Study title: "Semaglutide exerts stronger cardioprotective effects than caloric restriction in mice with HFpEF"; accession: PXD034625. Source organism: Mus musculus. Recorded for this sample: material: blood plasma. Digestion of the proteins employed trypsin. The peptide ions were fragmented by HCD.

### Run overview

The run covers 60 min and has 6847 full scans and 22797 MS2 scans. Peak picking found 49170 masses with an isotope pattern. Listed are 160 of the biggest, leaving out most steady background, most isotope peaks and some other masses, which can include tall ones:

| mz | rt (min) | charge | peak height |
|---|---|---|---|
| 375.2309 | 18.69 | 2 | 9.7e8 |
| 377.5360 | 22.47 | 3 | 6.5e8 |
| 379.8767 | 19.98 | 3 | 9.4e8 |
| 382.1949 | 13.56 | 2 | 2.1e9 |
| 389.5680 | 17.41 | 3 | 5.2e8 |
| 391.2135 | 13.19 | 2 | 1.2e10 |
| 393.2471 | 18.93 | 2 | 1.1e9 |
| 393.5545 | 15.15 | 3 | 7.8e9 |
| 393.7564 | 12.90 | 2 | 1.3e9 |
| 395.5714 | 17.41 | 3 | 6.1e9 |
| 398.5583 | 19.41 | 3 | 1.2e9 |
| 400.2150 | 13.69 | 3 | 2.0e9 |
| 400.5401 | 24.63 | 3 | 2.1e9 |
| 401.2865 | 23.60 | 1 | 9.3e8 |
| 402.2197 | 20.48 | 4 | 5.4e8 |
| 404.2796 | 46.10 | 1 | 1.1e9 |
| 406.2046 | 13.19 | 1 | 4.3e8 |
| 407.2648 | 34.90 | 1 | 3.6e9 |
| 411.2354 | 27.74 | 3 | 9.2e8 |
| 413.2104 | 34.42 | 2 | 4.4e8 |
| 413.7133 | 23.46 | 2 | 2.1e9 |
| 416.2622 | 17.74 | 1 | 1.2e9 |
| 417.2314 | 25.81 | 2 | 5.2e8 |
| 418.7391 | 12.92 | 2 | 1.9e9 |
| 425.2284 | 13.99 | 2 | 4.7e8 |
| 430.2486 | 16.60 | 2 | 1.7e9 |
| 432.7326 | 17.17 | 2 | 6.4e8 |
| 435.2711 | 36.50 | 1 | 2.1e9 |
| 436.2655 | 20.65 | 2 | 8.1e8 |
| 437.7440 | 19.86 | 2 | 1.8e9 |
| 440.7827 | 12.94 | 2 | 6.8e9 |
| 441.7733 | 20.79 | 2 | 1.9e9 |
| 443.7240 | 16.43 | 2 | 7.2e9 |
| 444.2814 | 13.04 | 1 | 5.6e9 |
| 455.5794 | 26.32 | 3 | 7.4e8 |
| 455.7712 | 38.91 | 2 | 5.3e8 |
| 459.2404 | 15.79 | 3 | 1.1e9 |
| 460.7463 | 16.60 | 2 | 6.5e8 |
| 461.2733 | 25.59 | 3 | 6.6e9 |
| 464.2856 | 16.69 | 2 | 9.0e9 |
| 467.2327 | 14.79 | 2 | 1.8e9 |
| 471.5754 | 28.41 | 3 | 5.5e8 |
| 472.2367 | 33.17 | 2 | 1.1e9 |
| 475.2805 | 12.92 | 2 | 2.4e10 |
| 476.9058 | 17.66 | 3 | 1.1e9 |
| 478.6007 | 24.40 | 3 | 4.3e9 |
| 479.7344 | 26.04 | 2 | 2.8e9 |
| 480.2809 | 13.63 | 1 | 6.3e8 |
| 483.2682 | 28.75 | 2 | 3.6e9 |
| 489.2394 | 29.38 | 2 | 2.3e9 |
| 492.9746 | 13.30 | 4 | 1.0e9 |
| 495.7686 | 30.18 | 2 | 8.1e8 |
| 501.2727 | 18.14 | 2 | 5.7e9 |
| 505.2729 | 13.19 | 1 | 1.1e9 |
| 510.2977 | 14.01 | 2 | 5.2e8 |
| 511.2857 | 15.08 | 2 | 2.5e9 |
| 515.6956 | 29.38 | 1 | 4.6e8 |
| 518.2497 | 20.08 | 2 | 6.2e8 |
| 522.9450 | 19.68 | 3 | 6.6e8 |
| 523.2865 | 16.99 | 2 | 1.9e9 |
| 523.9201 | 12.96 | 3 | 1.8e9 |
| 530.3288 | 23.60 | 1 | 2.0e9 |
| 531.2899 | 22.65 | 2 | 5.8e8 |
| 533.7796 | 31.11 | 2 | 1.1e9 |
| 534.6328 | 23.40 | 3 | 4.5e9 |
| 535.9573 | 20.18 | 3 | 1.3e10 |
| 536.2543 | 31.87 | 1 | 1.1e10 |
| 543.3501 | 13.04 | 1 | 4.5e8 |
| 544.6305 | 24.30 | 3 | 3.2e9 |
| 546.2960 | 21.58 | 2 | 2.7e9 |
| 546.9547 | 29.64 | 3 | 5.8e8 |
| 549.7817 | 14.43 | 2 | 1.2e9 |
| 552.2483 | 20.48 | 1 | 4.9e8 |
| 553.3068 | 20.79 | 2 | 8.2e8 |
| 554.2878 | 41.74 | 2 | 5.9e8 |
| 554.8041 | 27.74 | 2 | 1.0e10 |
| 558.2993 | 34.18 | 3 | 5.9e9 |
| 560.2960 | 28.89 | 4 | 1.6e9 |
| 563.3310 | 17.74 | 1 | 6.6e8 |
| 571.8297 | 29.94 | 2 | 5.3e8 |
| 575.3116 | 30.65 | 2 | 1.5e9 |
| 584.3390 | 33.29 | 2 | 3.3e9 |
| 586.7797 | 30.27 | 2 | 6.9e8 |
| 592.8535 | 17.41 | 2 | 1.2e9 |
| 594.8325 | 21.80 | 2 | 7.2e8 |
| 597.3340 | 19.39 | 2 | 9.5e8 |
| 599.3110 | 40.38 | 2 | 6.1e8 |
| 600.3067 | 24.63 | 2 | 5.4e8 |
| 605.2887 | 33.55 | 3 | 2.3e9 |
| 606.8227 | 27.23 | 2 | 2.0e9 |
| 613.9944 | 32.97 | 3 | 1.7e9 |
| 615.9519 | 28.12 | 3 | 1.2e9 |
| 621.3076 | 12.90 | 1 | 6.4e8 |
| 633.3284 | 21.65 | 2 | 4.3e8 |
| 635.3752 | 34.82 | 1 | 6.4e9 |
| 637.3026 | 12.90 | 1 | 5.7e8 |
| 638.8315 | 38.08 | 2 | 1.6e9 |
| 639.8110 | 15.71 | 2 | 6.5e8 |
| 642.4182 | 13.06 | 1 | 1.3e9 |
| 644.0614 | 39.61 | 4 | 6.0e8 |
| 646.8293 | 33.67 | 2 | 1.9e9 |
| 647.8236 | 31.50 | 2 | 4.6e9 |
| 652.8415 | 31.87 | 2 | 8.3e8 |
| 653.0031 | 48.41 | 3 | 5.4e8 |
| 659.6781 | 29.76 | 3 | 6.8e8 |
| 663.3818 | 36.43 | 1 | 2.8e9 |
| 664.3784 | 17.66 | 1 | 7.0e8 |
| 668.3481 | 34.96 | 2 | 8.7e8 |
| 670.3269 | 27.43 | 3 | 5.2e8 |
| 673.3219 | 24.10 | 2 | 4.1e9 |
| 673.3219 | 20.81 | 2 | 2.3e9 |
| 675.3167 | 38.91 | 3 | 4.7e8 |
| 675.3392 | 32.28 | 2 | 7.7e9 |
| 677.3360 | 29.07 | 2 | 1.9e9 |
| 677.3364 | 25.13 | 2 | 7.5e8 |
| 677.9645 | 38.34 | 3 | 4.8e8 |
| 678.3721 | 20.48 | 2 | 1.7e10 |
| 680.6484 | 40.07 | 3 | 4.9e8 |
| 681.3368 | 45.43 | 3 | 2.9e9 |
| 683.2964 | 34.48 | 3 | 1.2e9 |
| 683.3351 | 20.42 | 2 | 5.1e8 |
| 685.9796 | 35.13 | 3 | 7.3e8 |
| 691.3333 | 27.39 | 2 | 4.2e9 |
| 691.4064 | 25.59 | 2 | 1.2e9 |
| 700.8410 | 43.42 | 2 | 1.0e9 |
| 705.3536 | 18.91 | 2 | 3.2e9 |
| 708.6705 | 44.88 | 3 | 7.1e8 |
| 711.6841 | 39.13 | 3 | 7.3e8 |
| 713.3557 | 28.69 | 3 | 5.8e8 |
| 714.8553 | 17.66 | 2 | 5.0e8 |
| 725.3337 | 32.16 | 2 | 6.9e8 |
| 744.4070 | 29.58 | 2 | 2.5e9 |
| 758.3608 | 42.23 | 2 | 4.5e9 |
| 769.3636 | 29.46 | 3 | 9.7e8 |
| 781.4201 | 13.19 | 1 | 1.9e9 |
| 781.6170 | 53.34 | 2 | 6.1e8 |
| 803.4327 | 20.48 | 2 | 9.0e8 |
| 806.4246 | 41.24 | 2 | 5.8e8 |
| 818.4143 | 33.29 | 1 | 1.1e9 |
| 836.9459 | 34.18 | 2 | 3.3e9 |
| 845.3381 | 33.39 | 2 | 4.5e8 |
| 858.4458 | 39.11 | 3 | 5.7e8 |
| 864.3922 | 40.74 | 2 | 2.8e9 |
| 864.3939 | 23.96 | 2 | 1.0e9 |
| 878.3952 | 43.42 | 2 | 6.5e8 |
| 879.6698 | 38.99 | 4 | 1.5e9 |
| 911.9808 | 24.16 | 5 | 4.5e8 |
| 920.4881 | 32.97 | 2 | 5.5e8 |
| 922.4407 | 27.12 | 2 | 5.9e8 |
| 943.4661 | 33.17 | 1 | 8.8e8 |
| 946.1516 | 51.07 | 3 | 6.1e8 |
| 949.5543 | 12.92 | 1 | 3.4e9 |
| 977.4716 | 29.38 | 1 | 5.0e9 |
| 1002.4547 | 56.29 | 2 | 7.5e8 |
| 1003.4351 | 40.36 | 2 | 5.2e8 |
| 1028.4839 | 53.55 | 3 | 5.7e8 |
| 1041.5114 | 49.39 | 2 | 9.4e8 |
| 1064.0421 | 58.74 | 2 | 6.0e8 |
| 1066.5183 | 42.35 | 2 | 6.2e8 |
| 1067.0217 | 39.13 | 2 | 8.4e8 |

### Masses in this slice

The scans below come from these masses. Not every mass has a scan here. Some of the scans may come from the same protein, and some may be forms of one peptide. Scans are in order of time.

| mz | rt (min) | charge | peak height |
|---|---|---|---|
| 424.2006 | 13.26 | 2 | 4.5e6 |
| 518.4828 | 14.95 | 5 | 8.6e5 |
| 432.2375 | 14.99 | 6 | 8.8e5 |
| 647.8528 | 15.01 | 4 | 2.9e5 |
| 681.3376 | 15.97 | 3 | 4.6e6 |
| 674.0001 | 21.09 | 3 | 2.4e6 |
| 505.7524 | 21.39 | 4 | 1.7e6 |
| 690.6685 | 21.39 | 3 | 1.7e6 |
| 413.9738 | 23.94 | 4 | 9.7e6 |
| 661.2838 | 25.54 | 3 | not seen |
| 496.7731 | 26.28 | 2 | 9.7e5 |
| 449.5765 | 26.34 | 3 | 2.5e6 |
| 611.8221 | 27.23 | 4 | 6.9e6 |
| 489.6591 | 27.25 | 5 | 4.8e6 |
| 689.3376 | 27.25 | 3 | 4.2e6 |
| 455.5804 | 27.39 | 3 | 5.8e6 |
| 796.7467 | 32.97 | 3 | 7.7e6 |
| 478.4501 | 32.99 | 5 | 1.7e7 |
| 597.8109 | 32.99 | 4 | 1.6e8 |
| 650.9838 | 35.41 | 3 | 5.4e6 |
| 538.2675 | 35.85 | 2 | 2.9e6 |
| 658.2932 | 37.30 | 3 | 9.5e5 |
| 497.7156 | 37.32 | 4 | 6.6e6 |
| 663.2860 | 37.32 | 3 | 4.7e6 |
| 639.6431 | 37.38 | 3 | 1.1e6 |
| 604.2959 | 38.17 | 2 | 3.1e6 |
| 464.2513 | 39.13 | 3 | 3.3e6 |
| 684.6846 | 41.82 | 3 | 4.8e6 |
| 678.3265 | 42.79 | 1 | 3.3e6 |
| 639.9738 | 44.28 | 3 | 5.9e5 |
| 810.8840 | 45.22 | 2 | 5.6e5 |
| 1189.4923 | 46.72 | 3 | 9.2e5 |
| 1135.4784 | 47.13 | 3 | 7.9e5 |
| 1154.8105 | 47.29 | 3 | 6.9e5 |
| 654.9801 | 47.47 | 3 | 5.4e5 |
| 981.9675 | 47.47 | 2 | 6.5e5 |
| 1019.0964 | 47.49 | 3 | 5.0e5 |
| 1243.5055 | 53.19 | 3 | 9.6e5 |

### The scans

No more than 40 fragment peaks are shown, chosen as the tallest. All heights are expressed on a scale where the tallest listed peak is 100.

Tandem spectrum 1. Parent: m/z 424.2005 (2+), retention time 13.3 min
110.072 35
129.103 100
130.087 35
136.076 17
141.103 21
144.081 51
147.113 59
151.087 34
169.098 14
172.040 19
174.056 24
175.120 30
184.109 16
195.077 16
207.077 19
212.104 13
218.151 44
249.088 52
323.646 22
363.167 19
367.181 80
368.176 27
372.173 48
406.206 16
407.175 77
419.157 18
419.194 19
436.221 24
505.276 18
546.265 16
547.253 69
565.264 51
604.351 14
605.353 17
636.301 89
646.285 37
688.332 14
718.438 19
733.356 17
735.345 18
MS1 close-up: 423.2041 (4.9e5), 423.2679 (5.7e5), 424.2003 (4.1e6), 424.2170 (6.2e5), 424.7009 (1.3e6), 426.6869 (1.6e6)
Sequences that fit:
#1 NPAEW(+31.99)AK (confidence 90%)
From: Serotransferrin (Tf, Q921I1)
Fragment annotation: 147.11 (y1), 218.15 (y2), 436.22 (y3), 565.26 (y4), 636.30 (y5), 733.36 (y6), 367.18 (y6++), 212.10 (b2), 129.10 (y1-H2O), 130.09 (y1-NH3), 419.19 (y3-NH3), 547.25 (y4-H2O), 195.08 (b2-NH3), 184.11 (a2), 141.10 (PA-CO internal), 169.10 (PA internal), 419.16 (AEW(+31.99) internal)

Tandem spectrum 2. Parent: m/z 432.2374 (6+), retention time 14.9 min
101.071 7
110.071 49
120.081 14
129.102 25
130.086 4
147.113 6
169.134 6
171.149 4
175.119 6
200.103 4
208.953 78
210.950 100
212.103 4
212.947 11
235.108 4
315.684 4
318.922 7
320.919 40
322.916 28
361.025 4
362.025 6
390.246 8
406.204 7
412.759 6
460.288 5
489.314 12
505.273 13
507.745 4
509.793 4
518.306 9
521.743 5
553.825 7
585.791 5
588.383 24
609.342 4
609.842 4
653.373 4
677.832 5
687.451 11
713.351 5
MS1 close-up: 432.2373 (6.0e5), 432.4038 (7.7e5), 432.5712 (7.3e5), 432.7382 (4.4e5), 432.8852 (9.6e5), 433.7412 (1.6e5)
Sequences that fit:
#1 KPVKDFASC(+57.02)HLAQAPNHVVVSRK (confidence 90%)
From: Serotransferrin (Tf, Q921I1)
Fragment annotation: 147.11 (y1), 390.25 (y3), 489.31 (y4), 588.38 (y5), 687.45 (y6), 412.76 (y7++), 518.31 (y9++), 553.83 (y10++), 653.37 (y12++), 585.79 (b10++), 129.10 (y1-H2O), 130.09 (y1-NH3), 509.79 (y9-NH3++), 609.34 (y11-NH3++), 101.07 (Q immonium), 110.07 (H immonium), 120.08 (F immonium), 609.84 (y11-NH3++ iso1)

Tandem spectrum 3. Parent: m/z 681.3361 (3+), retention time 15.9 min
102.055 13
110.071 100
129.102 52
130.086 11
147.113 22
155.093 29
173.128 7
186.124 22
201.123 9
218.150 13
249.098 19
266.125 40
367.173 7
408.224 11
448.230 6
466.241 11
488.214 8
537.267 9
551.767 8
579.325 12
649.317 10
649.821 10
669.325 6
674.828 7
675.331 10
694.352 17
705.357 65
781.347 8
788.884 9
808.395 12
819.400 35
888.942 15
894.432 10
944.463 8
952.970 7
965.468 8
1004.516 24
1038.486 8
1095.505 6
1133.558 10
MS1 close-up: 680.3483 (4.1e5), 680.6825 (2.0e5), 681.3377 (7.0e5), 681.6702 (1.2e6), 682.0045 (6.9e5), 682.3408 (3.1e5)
Sequences that fit:
#1 HQTVLDNTEGKNPAEW(+3.99)AK (confidence 90%)
From: Serotransferrin (Tf, Q921I1)
Fragment annotation: 147.11 (y1), 218.15 (y2), 408.22 (y3), 537.27 (y4), 705.36 (y6), 819.40 (y7), 1004.52 (y9), 1133.56 (y10), 674.83 (y12++), 788.88 (y14++), 888.94 (y16++), 952.97 (y17++), 266.13 (b2), 367.17 (b3), 466.24 (b4), 579.33 (b5), 694.35 (b6), 808.40 (b7), 1038.49 (b9), 1095.51 (b10), 669.33 (b12++), 129.10 (y1-H2O), 130.09 (y1-NH3), 201.12 (y2-NH3), 944.46 (y17-NH3++), 249.10 (b2-NH3), 448.23 (b4-H2O), 675.33 (precursor-H2O+++), 186.12 (GK internal), 488.21 (PAEW(+3.99) internal), 102.06 (E immonium), 110.07 (H immonium)

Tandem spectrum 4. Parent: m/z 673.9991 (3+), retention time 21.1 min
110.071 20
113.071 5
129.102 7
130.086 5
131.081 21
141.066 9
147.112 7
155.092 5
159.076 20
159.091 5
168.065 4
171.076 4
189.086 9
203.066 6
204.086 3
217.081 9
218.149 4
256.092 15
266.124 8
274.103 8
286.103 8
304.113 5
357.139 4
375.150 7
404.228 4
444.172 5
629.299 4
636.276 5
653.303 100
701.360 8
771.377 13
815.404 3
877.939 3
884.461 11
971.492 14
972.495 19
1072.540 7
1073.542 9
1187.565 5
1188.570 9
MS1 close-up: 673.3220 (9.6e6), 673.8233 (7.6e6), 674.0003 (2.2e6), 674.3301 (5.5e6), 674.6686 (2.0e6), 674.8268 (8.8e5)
Sequences that fit:
#1 HQTVLD(-18.01)NTEGKNPAEWAK (confidence 15%)
#2 HQTVLDNT(-18.01)EGKNPAEWAK (confidence 5%)
#3 HQT(-18.01)VLDNTEGKNPAEWAK (confidence 5%)
#4 HQTVLDNTE(-18.01)GKNPAEWAK (confidence 5%)
From: Serotransferrin (Tf, Q921I1), if the peptide is right
Fragment annotation, assuming the first: 147.11 (y1), 218.15 (y2), 404.23 (y3), 701.36 (y6), 815.40 (y7), 877.94 (y16++), 266.12 (b2), 129.10 (y1-H2O), 130.09 (y1-NH3), 1188.57 (b11-NH3), 110.07 (H immonium), 159.09 (W immonium)

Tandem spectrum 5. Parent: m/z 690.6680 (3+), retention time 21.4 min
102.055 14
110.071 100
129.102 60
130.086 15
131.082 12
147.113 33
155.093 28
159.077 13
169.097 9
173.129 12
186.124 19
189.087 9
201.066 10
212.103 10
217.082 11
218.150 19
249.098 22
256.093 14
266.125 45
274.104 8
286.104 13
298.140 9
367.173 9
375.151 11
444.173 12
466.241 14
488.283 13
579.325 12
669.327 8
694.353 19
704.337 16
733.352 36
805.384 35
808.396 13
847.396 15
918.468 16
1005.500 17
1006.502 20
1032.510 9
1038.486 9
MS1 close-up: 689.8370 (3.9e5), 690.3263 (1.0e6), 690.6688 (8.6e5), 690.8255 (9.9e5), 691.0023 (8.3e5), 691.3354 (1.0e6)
Against scan 1, the neutral mass is about 1222.60 Da heavier. The peaks in common include scan 1's y1, y2 and y6.
Sequences that fit:
#1 HQTVLDNTEGKNPAEW(+31.99)AK (confidence 85%)
From: Serotransferrin (Tf, Q921I1)
Fragment annotation: 147.11 (y1), 218.15 (y2), 733.35 (y6), 847.40 (y7), 1032.51 (y9), 266.13 (b2), 367.17 (b3), 466.24 (b4), 579.33 (b5), 694.35 (b6), 808.40 (b7), 1038.49 (b9), 669.33 (b12++), 129.10 (y1-H2O), 130.09 (y1-NH3), 249.10 (b2-NH3), 169.10 (PA internal), 186.12 (GK internal), 212.10 (NP internal), 298.14 (PAE internal), 102.06 (E immonium), 110.07 (H immonium)

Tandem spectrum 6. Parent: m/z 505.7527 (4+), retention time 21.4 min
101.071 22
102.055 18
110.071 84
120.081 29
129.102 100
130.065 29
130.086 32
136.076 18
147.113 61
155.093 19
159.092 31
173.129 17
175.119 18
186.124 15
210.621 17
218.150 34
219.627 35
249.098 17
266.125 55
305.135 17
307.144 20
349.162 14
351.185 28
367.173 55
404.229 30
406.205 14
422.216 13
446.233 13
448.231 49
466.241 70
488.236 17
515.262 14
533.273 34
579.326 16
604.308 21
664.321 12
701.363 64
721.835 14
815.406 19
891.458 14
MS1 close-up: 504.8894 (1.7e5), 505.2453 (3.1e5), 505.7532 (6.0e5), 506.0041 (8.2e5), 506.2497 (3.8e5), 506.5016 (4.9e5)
Sequences that fit:
#1 HQTVLD(-18.01)NTEGKNPAEWAK (confidence 45%)
#2 HQTVLDNT(-18.01)EGKNPAEWAK (confidence 20%)
#3 HQTVLDNTE(-18.01)GKNPAEWAK (confidence 20%)
From: Serotransferrin (Tf, Q921I1)
Fragment annotation, assuming the first: 147.11 (y1), 218.15 (y2), 404.23 (y3), 533.27 (y4), 604.31 (y5), 701.36 (y6), 351.19 (y6++), 815.41 (y7), 266.13 (b2), 367.17 (b3), 466.24 (b4), 579.33 (b5), 129.10 (y1-H2O), 130.09 (y1-NH3), 515.26 (y4-H2O), 664.32 (y12-NH3++), 249.10 (b2-NH3), 349.16 (b3-H2O), 448.23 (b4-H2O), 186.12 (GK internal), 101.07 (Q immonium), 102.06 (E immonium), 110.07 (H immonium), 159.09 (W immonium)

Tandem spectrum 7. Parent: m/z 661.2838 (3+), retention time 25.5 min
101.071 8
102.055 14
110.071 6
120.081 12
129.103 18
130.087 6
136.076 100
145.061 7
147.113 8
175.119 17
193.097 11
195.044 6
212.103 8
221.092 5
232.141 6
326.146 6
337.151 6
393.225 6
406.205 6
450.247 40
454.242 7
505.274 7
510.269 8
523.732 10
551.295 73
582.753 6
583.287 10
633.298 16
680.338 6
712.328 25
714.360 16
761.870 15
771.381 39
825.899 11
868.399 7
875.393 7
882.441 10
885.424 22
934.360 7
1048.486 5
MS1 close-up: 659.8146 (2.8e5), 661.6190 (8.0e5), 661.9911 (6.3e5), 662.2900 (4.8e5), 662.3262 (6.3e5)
Sequences that fit:
#1 C(+47.98)APNNKEEYNGYTGAFR (confidence 75%)
From: Serotransferrin (Tf, Q921I1), if the peptide is right
Fragment annotation: 175.12 (y1), 393.23 (y3), 450.25 (y4), 551.30 (y5), 714.36 (y6), 771.38 (y7), 885.42 (y8), 1048.49 (y9), 934.36 (b8), 868.40 (y8-NH3), 195.04 (a2), 193.10 (GY-CO internal), 212.10 (PN internal), 221.09 (GY internal), 326.15 (PNN internal), 454.24 (PNNK internal), 583.29 (PNNKE internal), 712.33 (PNNKEE internal), 102.06 (E immonium), 120.08 (F immonium), 136.08 (Y immonium)

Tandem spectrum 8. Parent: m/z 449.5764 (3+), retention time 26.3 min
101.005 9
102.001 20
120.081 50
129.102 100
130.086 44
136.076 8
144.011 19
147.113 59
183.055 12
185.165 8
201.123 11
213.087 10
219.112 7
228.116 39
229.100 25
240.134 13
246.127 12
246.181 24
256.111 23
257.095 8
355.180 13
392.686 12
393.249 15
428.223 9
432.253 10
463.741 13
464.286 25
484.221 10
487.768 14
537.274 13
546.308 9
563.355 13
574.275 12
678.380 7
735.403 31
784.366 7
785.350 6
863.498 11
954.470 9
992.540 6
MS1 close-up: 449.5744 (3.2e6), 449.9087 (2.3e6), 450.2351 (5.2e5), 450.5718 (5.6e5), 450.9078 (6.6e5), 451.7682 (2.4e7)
Sequences that fit: no reliable match

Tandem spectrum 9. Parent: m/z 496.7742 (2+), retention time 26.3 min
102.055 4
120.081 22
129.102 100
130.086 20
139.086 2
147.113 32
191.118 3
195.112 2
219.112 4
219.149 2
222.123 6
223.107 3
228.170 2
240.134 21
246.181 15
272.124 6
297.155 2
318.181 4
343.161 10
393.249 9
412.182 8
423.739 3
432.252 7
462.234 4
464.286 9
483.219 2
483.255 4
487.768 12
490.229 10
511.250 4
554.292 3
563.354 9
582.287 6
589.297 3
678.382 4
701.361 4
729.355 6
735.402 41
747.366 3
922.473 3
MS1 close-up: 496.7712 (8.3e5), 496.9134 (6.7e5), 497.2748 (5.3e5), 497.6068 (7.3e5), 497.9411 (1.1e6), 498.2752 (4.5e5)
Sequences that fit:
#1 EKGDVAFVK (confidence 99%)
From: Serotransferrin (Tf, Q921I1)
Fragment annotation: 147.11 (y1), 246.18 (y2), 393.25 (y3), 464.29 (y4), 563.35 (y5), 678.38 (y6), 735.40 (y7), 432.25 (y8++), 747.37 (b7), 129.10 (y1-H2O), 130.09 (y1-NH3), 228.17 (y2-H2O), 423.74 (y8-NH3++), 240.13 (b2-H2O), 297.16 (b3-H2O), 412.18 (b4-H2O), 511.25 (b5-H2O), 582.29 (b6-H2O), 729.36 (b7-H2O), 102.06 (a1), 487.77 (precursor-H2O++), 191.12 (AF-CO internal), 219.11 (AF internal), 272.12 (GDV internal), 318.18 (VAF internal), 343.16 (GDVA internal), 120.08 (F immonium)

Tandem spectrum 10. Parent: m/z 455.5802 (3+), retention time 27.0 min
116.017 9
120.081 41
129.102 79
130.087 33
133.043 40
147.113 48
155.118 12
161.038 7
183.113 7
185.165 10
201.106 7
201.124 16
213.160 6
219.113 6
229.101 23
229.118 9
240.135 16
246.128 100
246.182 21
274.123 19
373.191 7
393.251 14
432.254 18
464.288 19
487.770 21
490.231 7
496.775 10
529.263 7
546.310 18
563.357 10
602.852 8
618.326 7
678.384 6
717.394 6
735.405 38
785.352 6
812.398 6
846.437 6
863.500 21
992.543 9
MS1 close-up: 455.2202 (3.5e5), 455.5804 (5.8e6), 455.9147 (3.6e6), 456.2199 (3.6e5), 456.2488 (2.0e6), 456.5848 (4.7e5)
Against scan 9, this peptide measures about 372.18 Da heavier. Shared peaks include that scan's y1, y2, y3, y4, y5, y6, y7 and y8++.
Sequences that fit:
#1 C(+57.02)LVEKGDVAFVK (confidence 99%)
From: Serotransferrin (Tf, Q921I1)
Fragment annotation: 147.11 (y1), 246.18 (y2), 393.25 (y3), 464.29 (y4), 563.36 (y5), 678.38 (y6), 735.41 (y7), 863.50 (y8), 432.25 (y8++), 992.54 (y9), 496.78 (y9++), 546.31 (y10++), 602.85 (y11++), 274.12 (b2), 373.19 (b3), 129.10 (y1-H2O), 130.09 (y1-NH3), 717.39 (y7-H2O), 487.77 (y9-H2O++), 785.35 (b7-NH3), 133.04 (a1), 246.13 (a2), 185.17 (LV-CO internal), 201.12 (VE-CO internal), 213.16 (LV internal), 219.11 (AF internal), 229.12 (VE internal), 120.08 (F immonium)

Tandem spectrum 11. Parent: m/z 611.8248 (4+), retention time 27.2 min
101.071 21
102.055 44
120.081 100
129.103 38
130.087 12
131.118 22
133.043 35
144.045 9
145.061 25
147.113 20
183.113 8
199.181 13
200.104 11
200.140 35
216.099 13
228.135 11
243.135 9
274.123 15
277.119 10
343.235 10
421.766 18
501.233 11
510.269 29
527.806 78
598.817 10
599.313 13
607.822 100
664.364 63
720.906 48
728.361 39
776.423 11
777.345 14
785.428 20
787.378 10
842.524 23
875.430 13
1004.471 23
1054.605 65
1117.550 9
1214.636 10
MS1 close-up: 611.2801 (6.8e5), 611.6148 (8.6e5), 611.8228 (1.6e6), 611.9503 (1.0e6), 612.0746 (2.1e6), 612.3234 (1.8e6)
Sequences that fit:
#1 NLKQEDFELLC(+57.02)PDGTRK(+57.02)PVK (confidence 35%)
From: Serotransferrin (Tf, Q921I1), if the peptide is right
Fragment annotation: 147.11 (y1), 343.24 (y3), 842.52 (y7), 421.77 (y7++), 1054.61 (y9), 527.81 (y9++), 1214.64 (y10), 607.82 (y10++), 664.36 (y11++), 720.91 (y12++), 785.43 (y13++), 228.14 (b2), 728.36 (b6), 875.43 (b7), 1004.47 (b8), 1117.55 (b9), 129.10 (y1-H2O), 130.09 (y1-NH3), 598.82 (y10-H2O++), 599.31 (y10-NH3++), 776.42 (y13-H2O++), 200.14 (a2), 243.14 (EL internal), 274.12 (LC(+57.02) internal), 277.12 (FE internal), 501.23 (KQED internal), 101.07 (Q immonium), 102.06 (E immonium), 120.08 (F immonium), 133.04 (C(cam) immonium)

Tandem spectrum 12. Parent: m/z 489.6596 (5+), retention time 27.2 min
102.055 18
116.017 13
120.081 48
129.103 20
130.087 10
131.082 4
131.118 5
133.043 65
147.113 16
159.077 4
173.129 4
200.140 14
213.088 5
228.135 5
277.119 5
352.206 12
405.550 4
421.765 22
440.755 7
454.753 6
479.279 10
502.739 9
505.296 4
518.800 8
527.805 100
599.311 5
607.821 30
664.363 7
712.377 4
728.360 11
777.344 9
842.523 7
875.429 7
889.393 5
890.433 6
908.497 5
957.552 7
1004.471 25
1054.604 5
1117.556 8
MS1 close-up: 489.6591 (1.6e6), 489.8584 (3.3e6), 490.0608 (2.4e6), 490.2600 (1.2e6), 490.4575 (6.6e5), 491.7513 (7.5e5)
Sequences that fit:
#1 NLKQEDFELLC(+57.02)PDGTRK(+57.02)PVK (confidence 70%)
From: Serotransferrin (Tf, Q921I1), if the peptide is right
Fragment annotation: 147.11 (y1), 842.52 (y7), 421.77 (y7++), 957.55 (y8), 479.28 (y8++), 1054.60 (y9), 527.81 (y9++), 352.21 (y9+++), 607.82 (y10++), 405.55 (y10+++), 664.36 (y11++), 228.14 (b2), 728.36 (b6), 875.43 (b7), 1004.47 (b8), 502.74 (b8++), 1117.56 (b9), 129.10 (y1-H2O), 130.09 (y1-NH3), 518.80 (y9-H2O++), 599.31 (y10-NH3++), 200.14 (a2), 131.08 (GT-CO internal), 159.08 (GT internal), 213.09 (PD internal), 277.12 (FE internal), 712.38 (PDGTRK(+57.02) internal), 102.06 (E immonium), 120.08 (F immonium), 133.04 (C(cam) immonium)

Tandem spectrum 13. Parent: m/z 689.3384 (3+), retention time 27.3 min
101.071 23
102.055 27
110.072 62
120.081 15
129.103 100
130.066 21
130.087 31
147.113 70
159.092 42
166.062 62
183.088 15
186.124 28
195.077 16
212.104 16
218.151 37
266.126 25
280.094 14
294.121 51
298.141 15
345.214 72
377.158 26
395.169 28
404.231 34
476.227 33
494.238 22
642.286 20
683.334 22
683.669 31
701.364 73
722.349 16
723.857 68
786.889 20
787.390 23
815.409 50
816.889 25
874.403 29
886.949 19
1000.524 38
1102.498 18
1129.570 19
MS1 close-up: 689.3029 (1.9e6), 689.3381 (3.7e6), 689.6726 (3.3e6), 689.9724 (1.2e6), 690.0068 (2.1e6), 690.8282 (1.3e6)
Sequences that fit:
#1 (+27.99)-HQTVLDNTEGKNPAEWAK (confidence 85%)
From: Serotransferrin (Tf, Q921I1)
Fragment annotation: 147.11 (y1), 218.15 (y2), 404.23 (y3), 701.36 (y6), 815.41 (y7), 1000.52 (y9), 1129.57 (y10), 786.89 (y14++), 886.95 (y16++), 166.06 (b1), 294.12 (b2), 395.17 (b3), 494.24 (b4), 722.35 (b6), 129.10 (y1-H2O), 130.09 (y1-NH3), 377.16 (b3-H2O), 476.23 (b4-H2O), 266.13 (a2), 683.67 (precursor-NH3+++), 186.12 (GK internal), 212.10 (NP internal), 298.14 (PAE internal), 101.07 (Q immonium), 102.06 (E immonium), 110.07 (H immonium), 159.09 (W immonium), 787.39 (y14++ iso1)

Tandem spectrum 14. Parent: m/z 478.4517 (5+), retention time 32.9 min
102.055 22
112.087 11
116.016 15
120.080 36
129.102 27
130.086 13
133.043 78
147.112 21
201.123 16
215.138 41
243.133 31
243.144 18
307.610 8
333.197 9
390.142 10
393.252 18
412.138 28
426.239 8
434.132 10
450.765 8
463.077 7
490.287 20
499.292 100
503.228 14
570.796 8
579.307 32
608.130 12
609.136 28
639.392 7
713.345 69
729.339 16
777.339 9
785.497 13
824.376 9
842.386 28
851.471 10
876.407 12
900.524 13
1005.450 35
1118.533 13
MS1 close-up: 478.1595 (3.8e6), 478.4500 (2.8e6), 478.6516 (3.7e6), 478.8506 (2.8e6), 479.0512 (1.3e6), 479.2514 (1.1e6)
Sequences that fit:
#1 N(+0.98)LKQEDFELLC(+57.02)PDGTRKPVK (confidence 85%)
#2 NLKQ(+0.98)EDFELLC(+57.02)PDGTRKPVK (confidence 5%)
From: Serotransferrin (Tf, Q921I1)
Fragment annotation, assuming the first: 147.11 (y1), 785.50 (y7), 393.25 (y7++), 900.52 (y8), 450.77 (y8++), 499.29 (y9++), 333.20 (y9+++), 579.31 (y10++), 729.34 (b6), 876.41 (b7), 1005.45 (b8), 503.23 (b8++), 1118.53 (b9), 129.10 (y1-H2O), 130.09 (y1-NH3), 490.29 (y9-H2O++), 570.80 (y10-NH3++), 201.12 (a2), 215.14 (EL-CO internal), 243.13 (EL internal), 102.06 (E immonium), 112.09 (R-NH3 immonium), 120.08 (F immonium), 133.04 (C(cam) immonium)

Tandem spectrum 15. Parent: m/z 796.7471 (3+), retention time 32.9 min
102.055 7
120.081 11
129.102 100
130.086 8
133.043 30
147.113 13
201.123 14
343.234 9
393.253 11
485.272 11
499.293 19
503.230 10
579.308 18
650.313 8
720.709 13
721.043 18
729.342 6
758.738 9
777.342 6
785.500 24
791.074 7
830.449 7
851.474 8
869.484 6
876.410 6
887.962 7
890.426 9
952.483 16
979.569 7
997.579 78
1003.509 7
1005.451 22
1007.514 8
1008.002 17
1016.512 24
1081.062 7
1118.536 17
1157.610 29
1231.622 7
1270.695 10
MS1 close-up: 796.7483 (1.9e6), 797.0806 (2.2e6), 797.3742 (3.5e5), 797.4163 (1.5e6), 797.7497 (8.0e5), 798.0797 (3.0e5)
The same neutral mass as scan 14, in a different charge state and at about the same time. Recurring here: scan 14's b8, b8++, b9, y1, y7, y7++, y9++ and y10++.
Sequences that fit:
#1 N(+0.98)LKQEDFELLC(+57.02)PDGTRKPVK (confidence 98%)
From: Serotransferrin (Tf, Q921I1)
Fragment annotation: 147.11 (y1), 343.23 (y3), 785.50 (y7), 393.25 (y7++), 997.58 (y9), 499.29 (y9++), 1157.61 (y10), 579.31 (y10++), 1270.70 (y11), 830.45 (y14++), 887.96 (y15++), 952.48 (y16++), 1016.51 (y17++), 720.71 (y18+++), 485.27 (b4), 729.34 (b6), 876.41 (b7), 1005.45 (b8), 503.23 (b8++), 1118.54 (b9), 1231.62 (b10), 129.10 (y1-H2O), 130.09 (y1-NH3), 979.57 (y9-H2O), 1007.51 (y17-H2O++), 1008.00 (y17-NH3++), 201.12 (a2), 791.07 (precursor-NH3+++), 102.06 (E immonium), 120.08 (F immonium), 133.04 (C(cam) immonium), 721.04 (y18+++ iso1)

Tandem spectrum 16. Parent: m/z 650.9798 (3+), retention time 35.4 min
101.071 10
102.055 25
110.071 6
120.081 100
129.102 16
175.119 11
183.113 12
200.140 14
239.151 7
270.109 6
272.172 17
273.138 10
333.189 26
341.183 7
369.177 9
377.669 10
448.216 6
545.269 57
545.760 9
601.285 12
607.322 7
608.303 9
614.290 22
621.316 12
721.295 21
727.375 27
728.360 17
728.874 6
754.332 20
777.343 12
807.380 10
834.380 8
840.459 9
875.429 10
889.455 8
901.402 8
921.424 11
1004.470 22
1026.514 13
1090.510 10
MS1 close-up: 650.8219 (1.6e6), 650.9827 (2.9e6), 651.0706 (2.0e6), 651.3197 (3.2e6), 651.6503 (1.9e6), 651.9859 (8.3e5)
Sequences that fit:
#1 NLKQEDFELLC(+57.02)P(+15.99)DGTR (confidence 55%)
From: Serotransferrin (Tf, Q921I1), if the peptide is right
Fragment annotation: 175.12 (y1), 333.19 (y3), 448.22 (y4), 721.30 (y6), 834.38 (y7), 728.36 (b6), 875.43 (b7), 1004.47 (b8), 200.14 (a2), 101.07 (Q immonium), 102.06 (E immonium), 120.08 (F immonium)

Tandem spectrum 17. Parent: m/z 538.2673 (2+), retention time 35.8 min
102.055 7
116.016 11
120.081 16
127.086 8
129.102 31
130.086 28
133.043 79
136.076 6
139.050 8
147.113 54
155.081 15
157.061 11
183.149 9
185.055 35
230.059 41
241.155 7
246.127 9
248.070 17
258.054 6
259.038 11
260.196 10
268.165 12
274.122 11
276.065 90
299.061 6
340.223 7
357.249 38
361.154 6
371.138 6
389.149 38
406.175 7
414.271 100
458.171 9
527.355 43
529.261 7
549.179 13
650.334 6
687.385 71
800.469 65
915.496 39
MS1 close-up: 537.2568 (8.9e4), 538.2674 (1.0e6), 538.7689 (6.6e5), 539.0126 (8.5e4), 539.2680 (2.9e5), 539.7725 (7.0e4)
Sequences that fit:
#1 C(+57.02)DLC(+57.02)IGPLK (confidence 99%)
From: Serotransferrin (Tf, Q921I1)
Fragment annotation: 147.11 (y1), 260.20 (y2), 357.25 (y3), 414.27 (y4), 527.36 (y5), 687.39 (y6), 800.47 (y7), 915.50 (y8), 276.07 (b2), 389.15 (b3), 549.18 (b4), 129.10 (y1-H2O), 130.09 (y1-NH3), 340.22 (y3-NH3), 258.05 (b2-H2O), 371.14 (b3-H2O), 133.04 (a1), 248.07 (a2), 361.15 (a3), 529.26 (precursor-H2O++), 127.09 (GP-CO internal), 155.08 (GP internal), 246.13 (LC(+57.02)-CO internal), 268.17 (IGP internal), 274.12 (LC(+57.02) internal)

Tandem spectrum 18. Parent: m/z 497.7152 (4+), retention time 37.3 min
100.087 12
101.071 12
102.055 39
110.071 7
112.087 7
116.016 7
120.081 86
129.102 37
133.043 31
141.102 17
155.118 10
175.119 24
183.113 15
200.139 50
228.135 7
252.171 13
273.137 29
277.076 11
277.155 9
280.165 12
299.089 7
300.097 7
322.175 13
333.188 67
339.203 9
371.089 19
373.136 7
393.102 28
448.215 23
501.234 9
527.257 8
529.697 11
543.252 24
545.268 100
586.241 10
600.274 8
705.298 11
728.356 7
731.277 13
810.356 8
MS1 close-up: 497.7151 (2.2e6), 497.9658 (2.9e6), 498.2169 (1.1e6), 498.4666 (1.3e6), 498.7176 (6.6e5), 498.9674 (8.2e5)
Sequences that fit:
#1 NLKQEDFELLC(+57.02)PDGTR with an iron(III) ion in place of three protons (+52.911 Da) (unlocalised) (confidence 40%)
From: Serotransferrin (Tf, Q921I1), if the peptide is right
Fragment annotation: 175.12 (y1), 333.19 (y3), 448.22 (y4), 545.27 (y5), 273.14 (y5++), 705.30 (y6), 228.14 (b2), 728.36 (b6), 527.26 (y5-H2O), 339.20 (b3-NH3), 200.14 (a2), 373.14 (QED internal), 101.07 (Q immonium), 102.06 (E immonium), 112.09 (R-NH3 immonium), 120.08 (F immonium), 133.04 (C(cam) immonium)

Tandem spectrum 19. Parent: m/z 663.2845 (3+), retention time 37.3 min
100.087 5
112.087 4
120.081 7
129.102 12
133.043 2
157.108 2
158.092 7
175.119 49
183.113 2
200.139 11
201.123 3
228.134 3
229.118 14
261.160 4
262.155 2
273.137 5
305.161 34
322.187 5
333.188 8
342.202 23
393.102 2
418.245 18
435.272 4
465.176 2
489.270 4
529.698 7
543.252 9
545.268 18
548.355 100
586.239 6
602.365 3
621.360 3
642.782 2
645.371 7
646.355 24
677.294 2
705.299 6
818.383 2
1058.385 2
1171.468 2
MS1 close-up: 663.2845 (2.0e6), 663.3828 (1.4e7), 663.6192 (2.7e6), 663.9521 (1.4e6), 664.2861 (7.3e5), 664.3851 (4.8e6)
Sequences that fit:
#1 NLKQEDFELLC(+57.02)PDGTR, carrying an iron(III) ion in place of three protons (+52.911 Da) at an undetermined site (confidence 40%)
From: Serotransferrin (Tf, Q921I1), if the peptide is right
Fragment annotation: 175.12 (y1), 333.19 (y3), 545.27 (y5), 273.14 (y5++), 705.30 (y6), 818.38 (y7), 228.13 (b2), 157.11 (y1-H2O), 158.09 (y1-NH3), 200.14 (a2), 112.09 (R-NH3 immonium), 120.08 (F immonium), 133.04 (C(cam) immonium)

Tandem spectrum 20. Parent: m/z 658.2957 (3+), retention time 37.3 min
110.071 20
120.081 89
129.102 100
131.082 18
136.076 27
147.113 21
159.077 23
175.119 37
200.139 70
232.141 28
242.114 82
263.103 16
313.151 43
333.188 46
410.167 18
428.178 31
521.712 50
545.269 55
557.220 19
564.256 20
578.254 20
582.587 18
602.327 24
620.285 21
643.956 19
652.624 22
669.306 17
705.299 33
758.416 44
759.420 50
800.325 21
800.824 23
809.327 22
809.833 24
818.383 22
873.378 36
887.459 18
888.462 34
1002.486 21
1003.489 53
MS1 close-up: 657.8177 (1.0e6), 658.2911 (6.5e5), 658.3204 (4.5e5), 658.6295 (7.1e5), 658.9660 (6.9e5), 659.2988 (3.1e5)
Sequences that fit:
#1 NLKQEDFELLC(+57.02)PDGTR + a calcium ion in place of two protons (+37.947 Da) (site open) (confidence 90%)
From: Serotransferrin (Tf, Q921I1)
Fragment annotation: 175.12 (y1), 333.19 (y3), 545.27 (y5), 705.30 (y6), 818.38 (y7), 809.33 (y13++), 873.38 (y14++), 582.59 (y14+++), 620.29 (y15+++), 521.71 (b8++), 578.25 (b9++), 800.33 (y13-H2O++), 800.82 (y13-NH3++), 200.14 (a2), 652.62 (precursor-NH3+++), 131.08 (GT-CO internal), 159.08 (GT internal), 263.10 (DF internal), 120.08 (F immonium), 809.83 (y13++ iso1)

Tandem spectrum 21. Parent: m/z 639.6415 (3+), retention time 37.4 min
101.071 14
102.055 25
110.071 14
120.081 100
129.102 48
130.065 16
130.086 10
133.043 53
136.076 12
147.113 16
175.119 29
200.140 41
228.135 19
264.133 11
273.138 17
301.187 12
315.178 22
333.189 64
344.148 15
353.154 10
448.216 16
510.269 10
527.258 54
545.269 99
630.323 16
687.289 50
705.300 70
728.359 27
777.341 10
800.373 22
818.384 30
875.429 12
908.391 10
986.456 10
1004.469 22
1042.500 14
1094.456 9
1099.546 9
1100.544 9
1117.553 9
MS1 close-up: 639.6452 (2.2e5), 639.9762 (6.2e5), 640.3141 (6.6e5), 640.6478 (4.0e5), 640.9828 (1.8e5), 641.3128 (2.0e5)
Sequences that fit: not identified

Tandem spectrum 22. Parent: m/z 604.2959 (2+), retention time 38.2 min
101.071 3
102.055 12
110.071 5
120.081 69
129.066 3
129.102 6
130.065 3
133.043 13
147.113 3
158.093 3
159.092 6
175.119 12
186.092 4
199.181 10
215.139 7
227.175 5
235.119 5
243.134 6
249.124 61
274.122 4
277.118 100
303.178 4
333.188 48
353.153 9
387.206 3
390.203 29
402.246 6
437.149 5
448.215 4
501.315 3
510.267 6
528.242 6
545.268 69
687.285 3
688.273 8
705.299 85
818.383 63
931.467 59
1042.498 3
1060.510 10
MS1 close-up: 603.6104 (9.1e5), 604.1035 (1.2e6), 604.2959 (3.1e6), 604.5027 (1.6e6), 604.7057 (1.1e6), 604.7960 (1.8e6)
Relative to scan 20, this peptide measures about 765.29 Da lighter. Shared peaks include that scan's y1, y3, y5, y6 and y7.
Sequences that fit:
#1 FELLC(+57.02)PDGTR (confidence 99%)
From: Serotransferrin (Tf, Q921I1)
Fragment annotation: 175.12 (y1), 333.19 (y3), 448.22 (y4), 545.27 (y5), 705.30 (y6), 353.15 (y6++), 818.38 (y7), 931.47 (y8), 1060.51 (y9), 277.12 (b2), 390.20 (b3), 158.09 (y1-NH3), 528.24 (y5-NH3), 687.29 (y6-H2O), 688.27 (y6-NH3), 1042.50 (y9-H2O), 249.12 (a2), 199.18 (LL-CO internal), 215.14 (EL-CO internal), 227.18 (LL internal), 243.13 (EL internal), 274.12 (LC(+57.02) internal), 387.21 (LLC(+57.02) internal), 102.06 (E immonium), 120.08 (F immonium), 133.04 (C(cam) immonium)

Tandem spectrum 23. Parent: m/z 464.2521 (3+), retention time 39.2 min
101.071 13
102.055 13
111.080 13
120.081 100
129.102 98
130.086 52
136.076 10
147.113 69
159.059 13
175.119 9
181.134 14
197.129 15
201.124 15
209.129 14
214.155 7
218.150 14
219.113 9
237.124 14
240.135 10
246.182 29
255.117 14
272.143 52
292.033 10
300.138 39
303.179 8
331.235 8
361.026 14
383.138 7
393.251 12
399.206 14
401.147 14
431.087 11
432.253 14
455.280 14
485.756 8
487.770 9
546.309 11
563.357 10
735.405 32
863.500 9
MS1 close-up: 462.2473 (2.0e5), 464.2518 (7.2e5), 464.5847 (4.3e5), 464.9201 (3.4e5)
Against scan 10, the neutral mass is about 26.02 Da heavier. The peaks in common include that scan's y1, y2, y3, y5, y7, y8, y8++ and y10++. Moved by the same mass: that scan's b2 to 300.14, b3 to 399.21.
Sequences that fit:
#1 (+26.02)-C(+57.02)LVEKGDVAFVK (confidence 85%)
From: Serotransferrin (Tf, Q921I1)
Fragment annotation: 147.11 (y1), 246.18 (y2), 393.25 (y3), 197.13 (y3++), 563.36 (y5), 735.41 (y7), 863.50 (y8), 432.25 (y8++), 546.31 (y10++), 300.14 (b2), 399.21 (b3), 129.10 (y1-H2O), 130.09 (y1-NH3), 487.77 (y9-H2O++), 159.06 (a1), 272.14 (a2), 219.11 (AF internal), 102.06 (E immonium), 120.08 (F immonium)

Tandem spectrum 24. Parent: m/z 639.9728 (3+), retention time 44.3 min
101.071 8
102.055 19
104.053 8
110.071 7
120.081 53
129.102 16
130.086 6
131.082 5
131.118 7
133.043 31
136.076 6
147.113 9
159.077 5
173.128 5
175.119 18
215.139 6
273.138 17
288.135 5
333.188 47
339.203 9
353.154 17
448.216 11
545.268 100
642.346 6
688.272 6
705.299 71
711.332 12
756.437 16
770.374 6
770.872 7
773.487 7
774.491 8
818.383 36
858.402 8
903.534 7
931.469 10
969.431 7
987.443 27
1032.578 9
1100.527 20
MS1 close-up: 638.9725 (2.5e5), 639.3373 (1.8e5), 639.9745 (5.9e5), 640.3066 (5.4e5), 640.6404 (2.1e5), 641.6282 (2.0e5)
Compared with scan 20, this peptide measures about 54.97 Da lighter. Shared peaks include scan 20's y1, y3, y5, y6 and y7.
Sequences that fit:
#1 N(-17.03)LKQEDFELLC(+57.02)PDGTR (confidence 60%)
#2 NLKQ(-17.03)EDFELLC(+57.02)PDGTR (confidence 15%)
From: Serotransferrin (Tf, Q921I1), if the peptide is right
Fragment annotation, assuming the first: 175.12 (y1), 333.19 (y3), 448.22 (y4), 545.27 (y5), 273.14 (y5++), 705.30 (y6), 353.15 (y6++), 818.38 (y7), 931.47 (y8), 339.20 (b3), 711.33 (b6), 858.40 (b7), 987.44 (b8), 1100.53 (b9), 688.27 (y6-NH3), 969.43 (b8-H2O), 131.08 (GT-CO internal), 159.08 (GT internal), 101.07 (Q immonium), 102.06 (E immonium), 120.08 (F immonium), 133.04 (C(cam) immonium)

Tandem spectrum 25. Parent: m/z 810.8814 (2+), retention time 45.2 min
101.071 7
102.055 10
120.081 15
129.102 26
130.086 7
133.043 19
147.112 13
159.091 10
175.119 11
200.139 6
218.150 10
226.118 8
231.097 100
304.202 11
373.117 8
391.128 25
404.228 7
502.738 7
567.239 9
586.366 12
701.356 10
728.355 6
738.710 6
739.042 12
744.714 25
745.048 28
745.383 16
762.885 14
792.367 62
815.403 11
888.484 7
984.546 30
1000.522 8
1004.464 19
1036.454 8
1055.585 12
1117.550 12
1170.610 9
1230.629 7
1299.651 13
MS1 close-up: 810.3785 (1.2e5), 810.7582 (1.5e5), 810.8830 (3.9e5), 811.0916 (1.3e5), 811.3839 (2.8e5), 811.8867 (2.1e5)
Sequences that fit:
#1 NLKQEDFELLC(+57.02)PD (confidence 90%)
From: Serotransferrin (Tf, Q921I1)
Fragment annotation: 231.10 (y2), 391.13 (y3), 728.36 (b6), 1004.46 (b8), 502.74 (b8++), 1117.55 (b9), 1230.63 (b10), 373.12 (y3-H2O), 200.14 (a2), 101.07 (Q immonium), 102.06 (E immonium), 120.08 (F immonium), 133.04 (C(cam) immonium)

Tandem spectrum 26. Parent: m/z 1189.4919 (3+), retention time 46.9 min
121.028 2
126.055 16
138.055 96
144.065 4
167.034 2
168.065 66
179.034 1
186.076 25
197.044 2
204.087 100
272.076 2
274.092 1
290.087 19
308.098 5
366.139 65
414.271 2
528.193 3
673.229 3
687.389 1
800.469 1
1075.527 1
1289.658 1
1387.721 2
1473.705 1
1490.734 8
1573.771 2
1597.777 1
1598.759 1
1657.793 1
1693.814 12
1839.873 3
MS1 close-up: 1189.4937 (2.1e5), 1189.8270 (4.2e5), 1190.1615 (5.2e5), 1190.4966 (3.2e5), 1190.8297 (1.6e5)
Sequences that fit:
#1 N(+2075.73)STLC(+57.02)DLC(+57.02)IGPLK (confidence 90%)
From: Serotransferrin (Tf, Q921I1)
Fragment annotation: 414.27 (y4), 687.39 (y6), 800.47 (y7), 1075.53 (y9), 1289.66 (y11), 138.06 (oxonium HexNAc fragment), 144.07 (oxonium HexNAc fragment), 168.07 (oxonium HexNAc-2H2O), 186.08 (oxonium HexNAc-H2O), 204.09 (oxonium HexNAc), 290.09 (oxonium NeuGc-H2O), 308.10 (oxonium NeuGc), 366.14 (oxonium HexHexNAc), 528.19 (oxonium Hex2HexNAc), 1490.73 (Y0), 1693.81 (Y1), 1839.87 (Y1+Fuc)

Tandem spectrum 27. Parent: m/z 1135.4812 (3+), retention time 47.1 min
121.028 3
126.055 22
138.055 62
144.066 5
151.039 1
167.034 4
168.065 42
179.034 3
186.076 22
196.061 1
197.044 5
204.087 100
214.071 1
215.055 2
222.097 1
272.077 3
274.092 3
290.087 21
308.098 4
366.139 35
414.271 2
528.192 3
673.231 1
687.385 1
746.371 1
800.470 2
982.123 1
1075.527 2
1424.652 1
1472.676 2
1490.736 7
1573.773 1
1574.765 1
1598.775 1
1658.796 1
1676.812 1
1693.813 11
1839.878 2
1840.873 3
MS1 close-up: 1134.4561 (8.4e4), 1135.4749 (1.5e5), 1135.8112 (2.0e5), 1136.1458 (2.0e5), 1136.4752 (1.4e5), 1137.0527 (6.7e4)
Sequences that fit:
#1 N(+1913.68)STLC(+57.02)DLC(+57.02)IGPLK (confidence 90%)
From: Serotransferrin (Tf, Q921I1)
Fragment annotation: 414.27 (y4), 687.39 (y6), 800.47 (y7), 1075.53 (y9), 138.06 (oxonium HexNAc fragment), 144.07 (oxonium HexNAc fragment), 168.07 (oxonium HexNAc-2H2O), 186.08 (oxonium HexNAc-H2O), 204.09 (oxonium HexNAc), 290.09 (oxonium NeuGc-H2O), 308.10 (oxonium NeuGc), 366.14 (oxonium HexHexNAc), 528.19 (oxonium Hex2HexNAc), 1490.74 (Y0), 1693.81 (Y1), 1839.88 (Y1+Fuc), 1840.87 (Y1+Fuc iso1)

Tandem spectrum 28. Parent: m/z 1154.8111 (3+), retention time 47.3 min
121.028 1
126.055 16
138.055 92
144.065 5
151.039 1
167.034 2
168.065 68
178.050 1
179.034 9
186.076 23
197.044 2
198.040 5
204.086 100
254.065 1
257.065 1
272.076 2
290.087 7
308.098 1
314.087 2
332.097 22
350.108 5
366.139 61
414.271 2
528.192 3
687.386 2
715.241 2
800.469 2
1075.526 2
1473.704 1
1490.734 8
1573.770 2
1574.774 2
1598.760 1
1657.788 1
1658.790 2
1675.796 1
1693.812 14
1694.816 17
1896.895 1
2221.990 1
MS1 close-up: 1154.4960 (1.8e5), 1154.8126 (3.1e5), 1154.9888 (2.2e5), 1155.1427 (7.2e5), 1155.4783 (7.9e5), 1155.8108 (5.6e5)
Sequences that fit:
#1 N(+1970.70)STLC(+57.02)DLC(+57.02)IGPLK isolated at M+1 (confidence 90%)
From: Serotransferrin (Tf, Q921I1)
Fragment annotation: 414.27 (y4), 687.39 (y6), 800.47 (y7), 1075.53 (y9), 138.06 (oxonium HexNAc fragment), 144.07 (oxonium HexNAc fragment), 168.07 (oxonium HexNAc-2H2O), 186.08 (oxonium HexNAc-H2O), 204.09 (oxonium HexNAc), 290.09 (oxonium NeuGc-H2O), 308.10 (oxonium NeuGc), 366.14 (oxonium HexHexNAc), 528.19 (oxonium Hex2HexNAc), 1490.73 (Y0), 1693.81 (Y1), 1896.90 (Y2), 1694.82 (Y1 iso1)

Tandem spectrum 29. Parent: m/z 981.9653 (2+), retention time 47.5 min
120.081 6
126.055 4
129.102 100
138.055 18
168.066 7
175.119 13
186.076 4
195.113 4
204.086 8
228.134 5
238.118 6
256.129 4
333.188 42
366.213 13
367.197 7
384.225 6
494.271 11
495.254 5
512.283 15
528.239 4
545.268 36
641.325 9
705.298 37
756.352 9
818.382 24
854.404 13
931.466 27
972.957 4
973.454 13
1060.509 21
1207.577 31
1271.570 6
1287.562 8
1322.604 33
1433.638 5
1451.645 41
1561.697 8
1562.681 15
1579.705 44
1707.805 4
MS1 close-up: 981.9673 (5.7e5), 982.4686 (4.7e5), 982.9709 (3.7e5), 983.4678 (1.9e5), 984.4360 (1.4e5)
Compared with scan 20, the neutral mass is about 9.95 Da lighter. Recurring here: scan 20's y1, y3, y5, y6 and y7.
Sequences that fit:
#1 (+27.99)-NLKQEDFELLC(+57.02)PDGTR (confidence 90%)
From: Serotransferrin (Tf, Q921I1)
Fragment annotation: 175.12 (y1), 333.19 (y3), 545.27 (y5), 705.30 (y6), 818.38 (y7), 931.47 (y8), 1060.51 (y9), 1207.58 (y10), 1322.60 (y11), 1451.65 (y12), 1579.71 (y13), 1707.81 (y14), 854.40 (y14++), 256.13 (b2), 384.23 (b3), 512.28 (b4), 641.33 (b5), 756.35 (b6), 528.24 (y5-NH3), 1433.64 (y12-H2O), 1561.70 (y13-H2O), 1562.68 (y13-NH3), 238.12 (b2-H2O), 366.21 (b3-H2O), 367.20 (b3-NH3), 494.27 (b4-H2O), 495.25 (b4-NH3), 228.13 (a2), 972.96 (precursor-H2O++), 973.45 (precursor-NH3++), 120.08 (F immonium)

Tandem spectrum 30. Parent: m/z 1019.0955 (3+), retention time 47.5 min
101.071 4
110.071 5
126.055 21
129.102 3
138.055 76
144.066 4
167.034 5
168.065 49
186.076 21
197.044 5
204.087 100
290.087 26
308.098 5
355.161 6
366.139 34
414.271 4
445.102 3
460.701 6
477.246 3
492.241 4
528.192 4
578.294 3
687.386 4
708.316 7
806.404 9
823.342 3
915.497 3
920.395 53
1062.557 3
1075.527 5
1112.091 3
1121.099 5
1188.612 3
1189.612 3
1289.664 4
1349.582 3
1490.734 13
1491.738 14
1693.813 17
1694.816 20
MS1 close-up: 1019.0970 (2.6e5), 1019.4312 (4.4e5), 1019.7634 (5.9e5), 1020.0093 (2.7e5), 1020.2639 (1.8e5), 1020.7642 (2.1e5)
Sequences that fit:
#1 N(+1564.54)STLC(+57.02)DLC(+57.02)IGPLK (confidence 90%)
From: Serotransferrin (Tf, Q921I1)
Fragment annotation: 414.27 (y4), 687.39 (y6), 915.50 (y8), 1075.53 (y9), 1188.61 (y10), 1289.66 (y11), 129.10 (y1-H2O), 138.06 (oxonium HexNAc fragment), 144.07 (oxonium HexNAc fragment), 168.07 (oxonium HexNAc-2H2O), 186.08 (oxonium HexNAc-H2O), 204.09 (oxonium HexNAc), 290.09 (oxonium NeuGc-H2O), 308.10 (oxonium NeuGc), 366.14 (oxonium HexHexNAc), 528.19 (oxonium Hex2HexNAc), 1490.73 (Y0), 1693.81 (Y1), 1189.61 (y10 iso1), 1491.74 (Y0 iso1), 1694.82 (Y1 iso1)

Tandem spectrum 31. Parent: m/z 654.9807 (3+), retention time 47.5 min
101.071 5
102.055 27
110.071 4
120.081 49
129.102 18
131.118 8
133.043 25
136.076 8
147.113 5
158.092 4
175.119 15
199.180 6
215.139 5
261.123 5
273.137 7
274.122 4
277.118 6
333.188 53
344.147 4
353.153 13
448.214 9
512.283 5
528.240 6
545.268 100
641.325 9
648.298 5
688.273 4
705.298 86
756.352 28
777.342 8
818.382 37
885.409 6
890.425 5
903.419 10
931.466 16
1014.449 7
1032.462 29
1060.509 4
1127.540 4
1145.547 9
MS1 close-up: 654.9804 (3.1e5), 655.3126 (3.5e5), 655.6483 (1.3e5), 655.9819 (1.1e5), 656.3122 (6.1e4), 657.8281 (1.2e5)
Same neutral mass as scan 29, at another charge and at about the same time. The peaks in common include that scan's b6, y1, y3, y5, y6, y7, y8 and y9.
Sequences that fit:
#1 (+27.99)-NLKQEDFELLC(+57.02)PDGTR (confidence 85%)
From: Serotransferrin (Tf, Q921I1)
Fragment annotation: 175.12 (y1), 333.19 (y3), 448.21 (y4), 545.27 (y5), 273.14 (y5++), 705.30 (y6), 353.15 (y6++), 818.38 (y7), 931.47 (y8), 1060.51 (y9), 512.28 (b4), 641.33 (b5), 756.35 (b6), 903.42 (b7), 1032.46 (b8), 1145.55 (b9), 158.09 (y1-NH3), 528.24 (y5-NH3), 688.27 (y6-NH3), 344.15 (y6-H2O++), 885.41 (b7-H2O), 1014.45 (b8-H2O), 1127.54 (b9-H2O), 274.12 (LC(+57.02) internal), 277.12 (FE internal), 101.07 (Q immonium), 102.06 (E immonium), 120.08 (F immonium), 133.04 (C(cam) immonium)

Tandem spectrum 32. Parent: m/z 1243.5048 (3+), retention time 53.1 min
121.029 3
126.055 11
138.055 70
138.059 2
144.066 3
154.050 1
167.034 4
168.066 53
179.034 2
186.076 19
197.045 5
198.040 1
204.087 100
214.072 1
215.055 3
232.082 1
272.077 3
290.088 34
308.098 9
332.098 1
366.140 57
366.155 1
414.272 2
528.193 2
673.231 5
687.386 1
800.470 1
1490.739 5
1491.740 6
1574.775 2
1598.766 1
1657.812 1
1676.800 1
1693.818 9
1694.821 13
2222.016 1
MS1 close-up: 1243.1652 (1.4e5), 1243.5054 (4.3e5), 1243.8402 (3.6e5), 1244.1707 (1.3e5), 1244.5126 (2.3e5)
Sequences that fit:
#1 N(+2236.76)STLC(+57.02)DLC(+57.02)IGPLK isolated at M+1 (confidence 90%)
From: Serotransferrin (Tf, Q921I1)
Fragment annotation: 414.27 (y4), 687.39 (y6), 800.47 (y7), 138.06 (oxonium HexNAc fragment), 144.07 (oxonium HexNAc fragment), 168.07 (oxonium HexNAc-2H2O), 186.08 (oxonium HexNAc-H2O), 204.09 (oxonium HexNAc), 290.09 (oxonium NeuGc-H2O), 308.10 (oxonium NeuGc), 366.14 (oxonium HexHexNAc), 528.19 (oxonium Hex2HexNAc), 1490.74 (Y0), 1693.82 (Y1), 1491.74 (Y0 iso1), 1694.82 (Y1 iso1)

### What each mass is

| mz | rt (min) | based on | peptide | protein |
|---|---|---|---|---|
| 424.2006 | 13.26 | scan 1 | NPAEW(+31.99)AK | Tf |
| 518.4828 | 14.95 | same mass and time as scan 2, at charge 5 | KPVKDFASC(+57.02)HLAQAPNHVVVSRK | Tf |
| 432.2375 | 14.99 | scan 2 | KPVKDFASC(+57.02)HLAQAPNHVVVSRK | Tf |
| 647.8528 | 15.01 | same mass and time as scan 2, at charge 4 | KPVKDFASC(+57.02)HLAQAPNHVVVSRK | Tf |
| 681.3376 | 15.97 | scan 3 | HQTVLDNTEGKNPAEW(+3.99)AK | Tf |
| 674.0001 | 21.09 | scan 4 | HQTVLD(-18.01)NTEGKNPAEWAK (only a guess) | Tf, if the peptide is right |
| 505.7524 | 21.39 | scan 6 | HQTVLD(-18.01)NTEGKNPAEWAK (site uncertain) | Tf |
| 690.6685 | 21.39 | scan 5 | HQTVLDNTEGKNPAEW(+31.99)AK | Tf |
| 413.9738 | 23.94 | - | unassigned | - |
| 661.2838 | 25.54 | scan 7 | C(+47.98)APNNKEEYNGYTGAFR (uncertain) | Tf, if the peptide is right |
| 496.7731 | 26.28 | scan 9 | EKGDVAFVK | Tf |
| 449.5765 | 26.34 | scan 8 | unassigned | - |
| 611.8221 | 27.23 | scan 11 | NLKQEDFELLC(+57.02)PDGTRK(+57.02)PVK (only a guess) | Tf, if the peptide is right |
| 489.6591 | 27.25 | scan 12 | NLKQEDFELLC(+57.02)PDGTRK(+57.02)PVK (uncertain) | Tf, if the peptide is right |
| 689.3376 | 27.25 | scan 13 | (+27.99)-HQTVLDNTEGKNPAEWAK | Tf |
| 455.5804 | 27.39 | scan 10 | C(+57.02)LVEKGDVAFVK | Tf |
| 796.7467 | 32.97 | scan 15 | N(+0.98)LKQEDFELLC(+57.02)PDGTRKPVK | Tf |
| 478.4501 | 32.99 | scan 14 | N(+0.98)LKQEDFELLC(+57.02)PDGTRKPVK (site uncertain) | Tf |
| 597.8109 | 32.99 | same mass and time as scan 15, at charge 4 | N(+0.98)LKQEDFELLC(+57.02)PDGTRKPVK | Tf |
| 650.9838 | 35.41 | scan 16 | NLKQEDFELLC(+57.02)P(+15.99)DGTR (uncertain) | Tf, if the peptide is right |
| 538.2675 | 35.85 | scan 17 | C(+57.02)DLC(+57.02)IGPLK | Tf |
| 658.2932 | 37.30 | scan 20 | NLKQEDFELLC(+57.02)PDGTR, carrying a calcium ion in place of two protons (+37.947 Da) at an undetermined site | Tf |
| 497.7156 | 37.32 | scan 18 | NLKQEDFELLC(+57.02)PDGTR and an iron(III) ion in place of three protons (+52.911 Da), position not fixed by the fragments (only a guess) | Tf, if the peptide is right |
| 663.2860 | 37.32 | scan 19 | NLKQEDFELLC(+57.02)PDGTR with an iron(III) ion in place of three protons (+52.911 Da) (unlocalised) (only a guess) | Tf, if the peptide is right |
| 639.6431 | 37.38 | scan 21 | unassigned | - |
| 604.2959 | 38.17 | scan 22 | FELLC(+57.02)PDGTR | Tf |
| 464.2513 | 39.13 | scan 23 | (+26.02)-C(+57.02)LVEKGDVAFVK | Tf |
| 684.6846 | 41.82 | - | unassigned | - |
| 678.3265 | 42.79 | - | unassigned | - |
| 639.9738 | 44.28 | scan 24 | N(-17.03)LKQEDFELLC(+57.02)PDGTR (uncertain) | Tf, if the peptide is right |
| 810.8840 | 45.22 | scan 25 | NLKQEDFELLC(+57.02)PD | Tf |
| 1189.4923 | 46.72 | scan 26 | N(+2075.73)STLC(+57.02)DLC(+57.02)IGPLK | Tf |
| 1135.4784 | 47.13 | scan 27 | N(+1913.68)STLC(+57.02)DLC(+57.02)IGPLK | Tf |
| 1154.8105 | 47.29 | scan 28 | N(+1970.70)STLC(+57.02)DLC(+57.02)IGPLK isolated at M+1 | Tf |
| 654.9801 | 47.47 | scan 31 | (+27.99)-NLKQEDFELLC(+57.02)PDGTR | Tf |
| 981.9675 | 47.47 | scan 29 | (+27.99)-NLKQEDFELLC(+57.02)PDGTR | Tf |
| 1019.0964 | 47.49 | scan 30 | N(+1564.54)STLC(+57.02)DLC(+57.02)IGPLK | Tf |
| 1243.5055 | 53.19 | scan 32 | N(+2236.76)STLC(+57.02)DLC(+57.02)IGPLK isolated at M+1 | Tf |

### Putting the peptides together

- Scans 1, 2, 3, 5, 6, 9, 10, 13, 14, 15, 17, 20, 22, 23, 25, 26, 27, 28, 29, 30, 31 and 32: 11 peptides of Serotransferrin (Tf, Q921I1). These scans cover residues 513-525 and 543-611 of its 697 residues. Scans 4, 7, 11, 12, 16, 18, 19 and 24 may belong here too.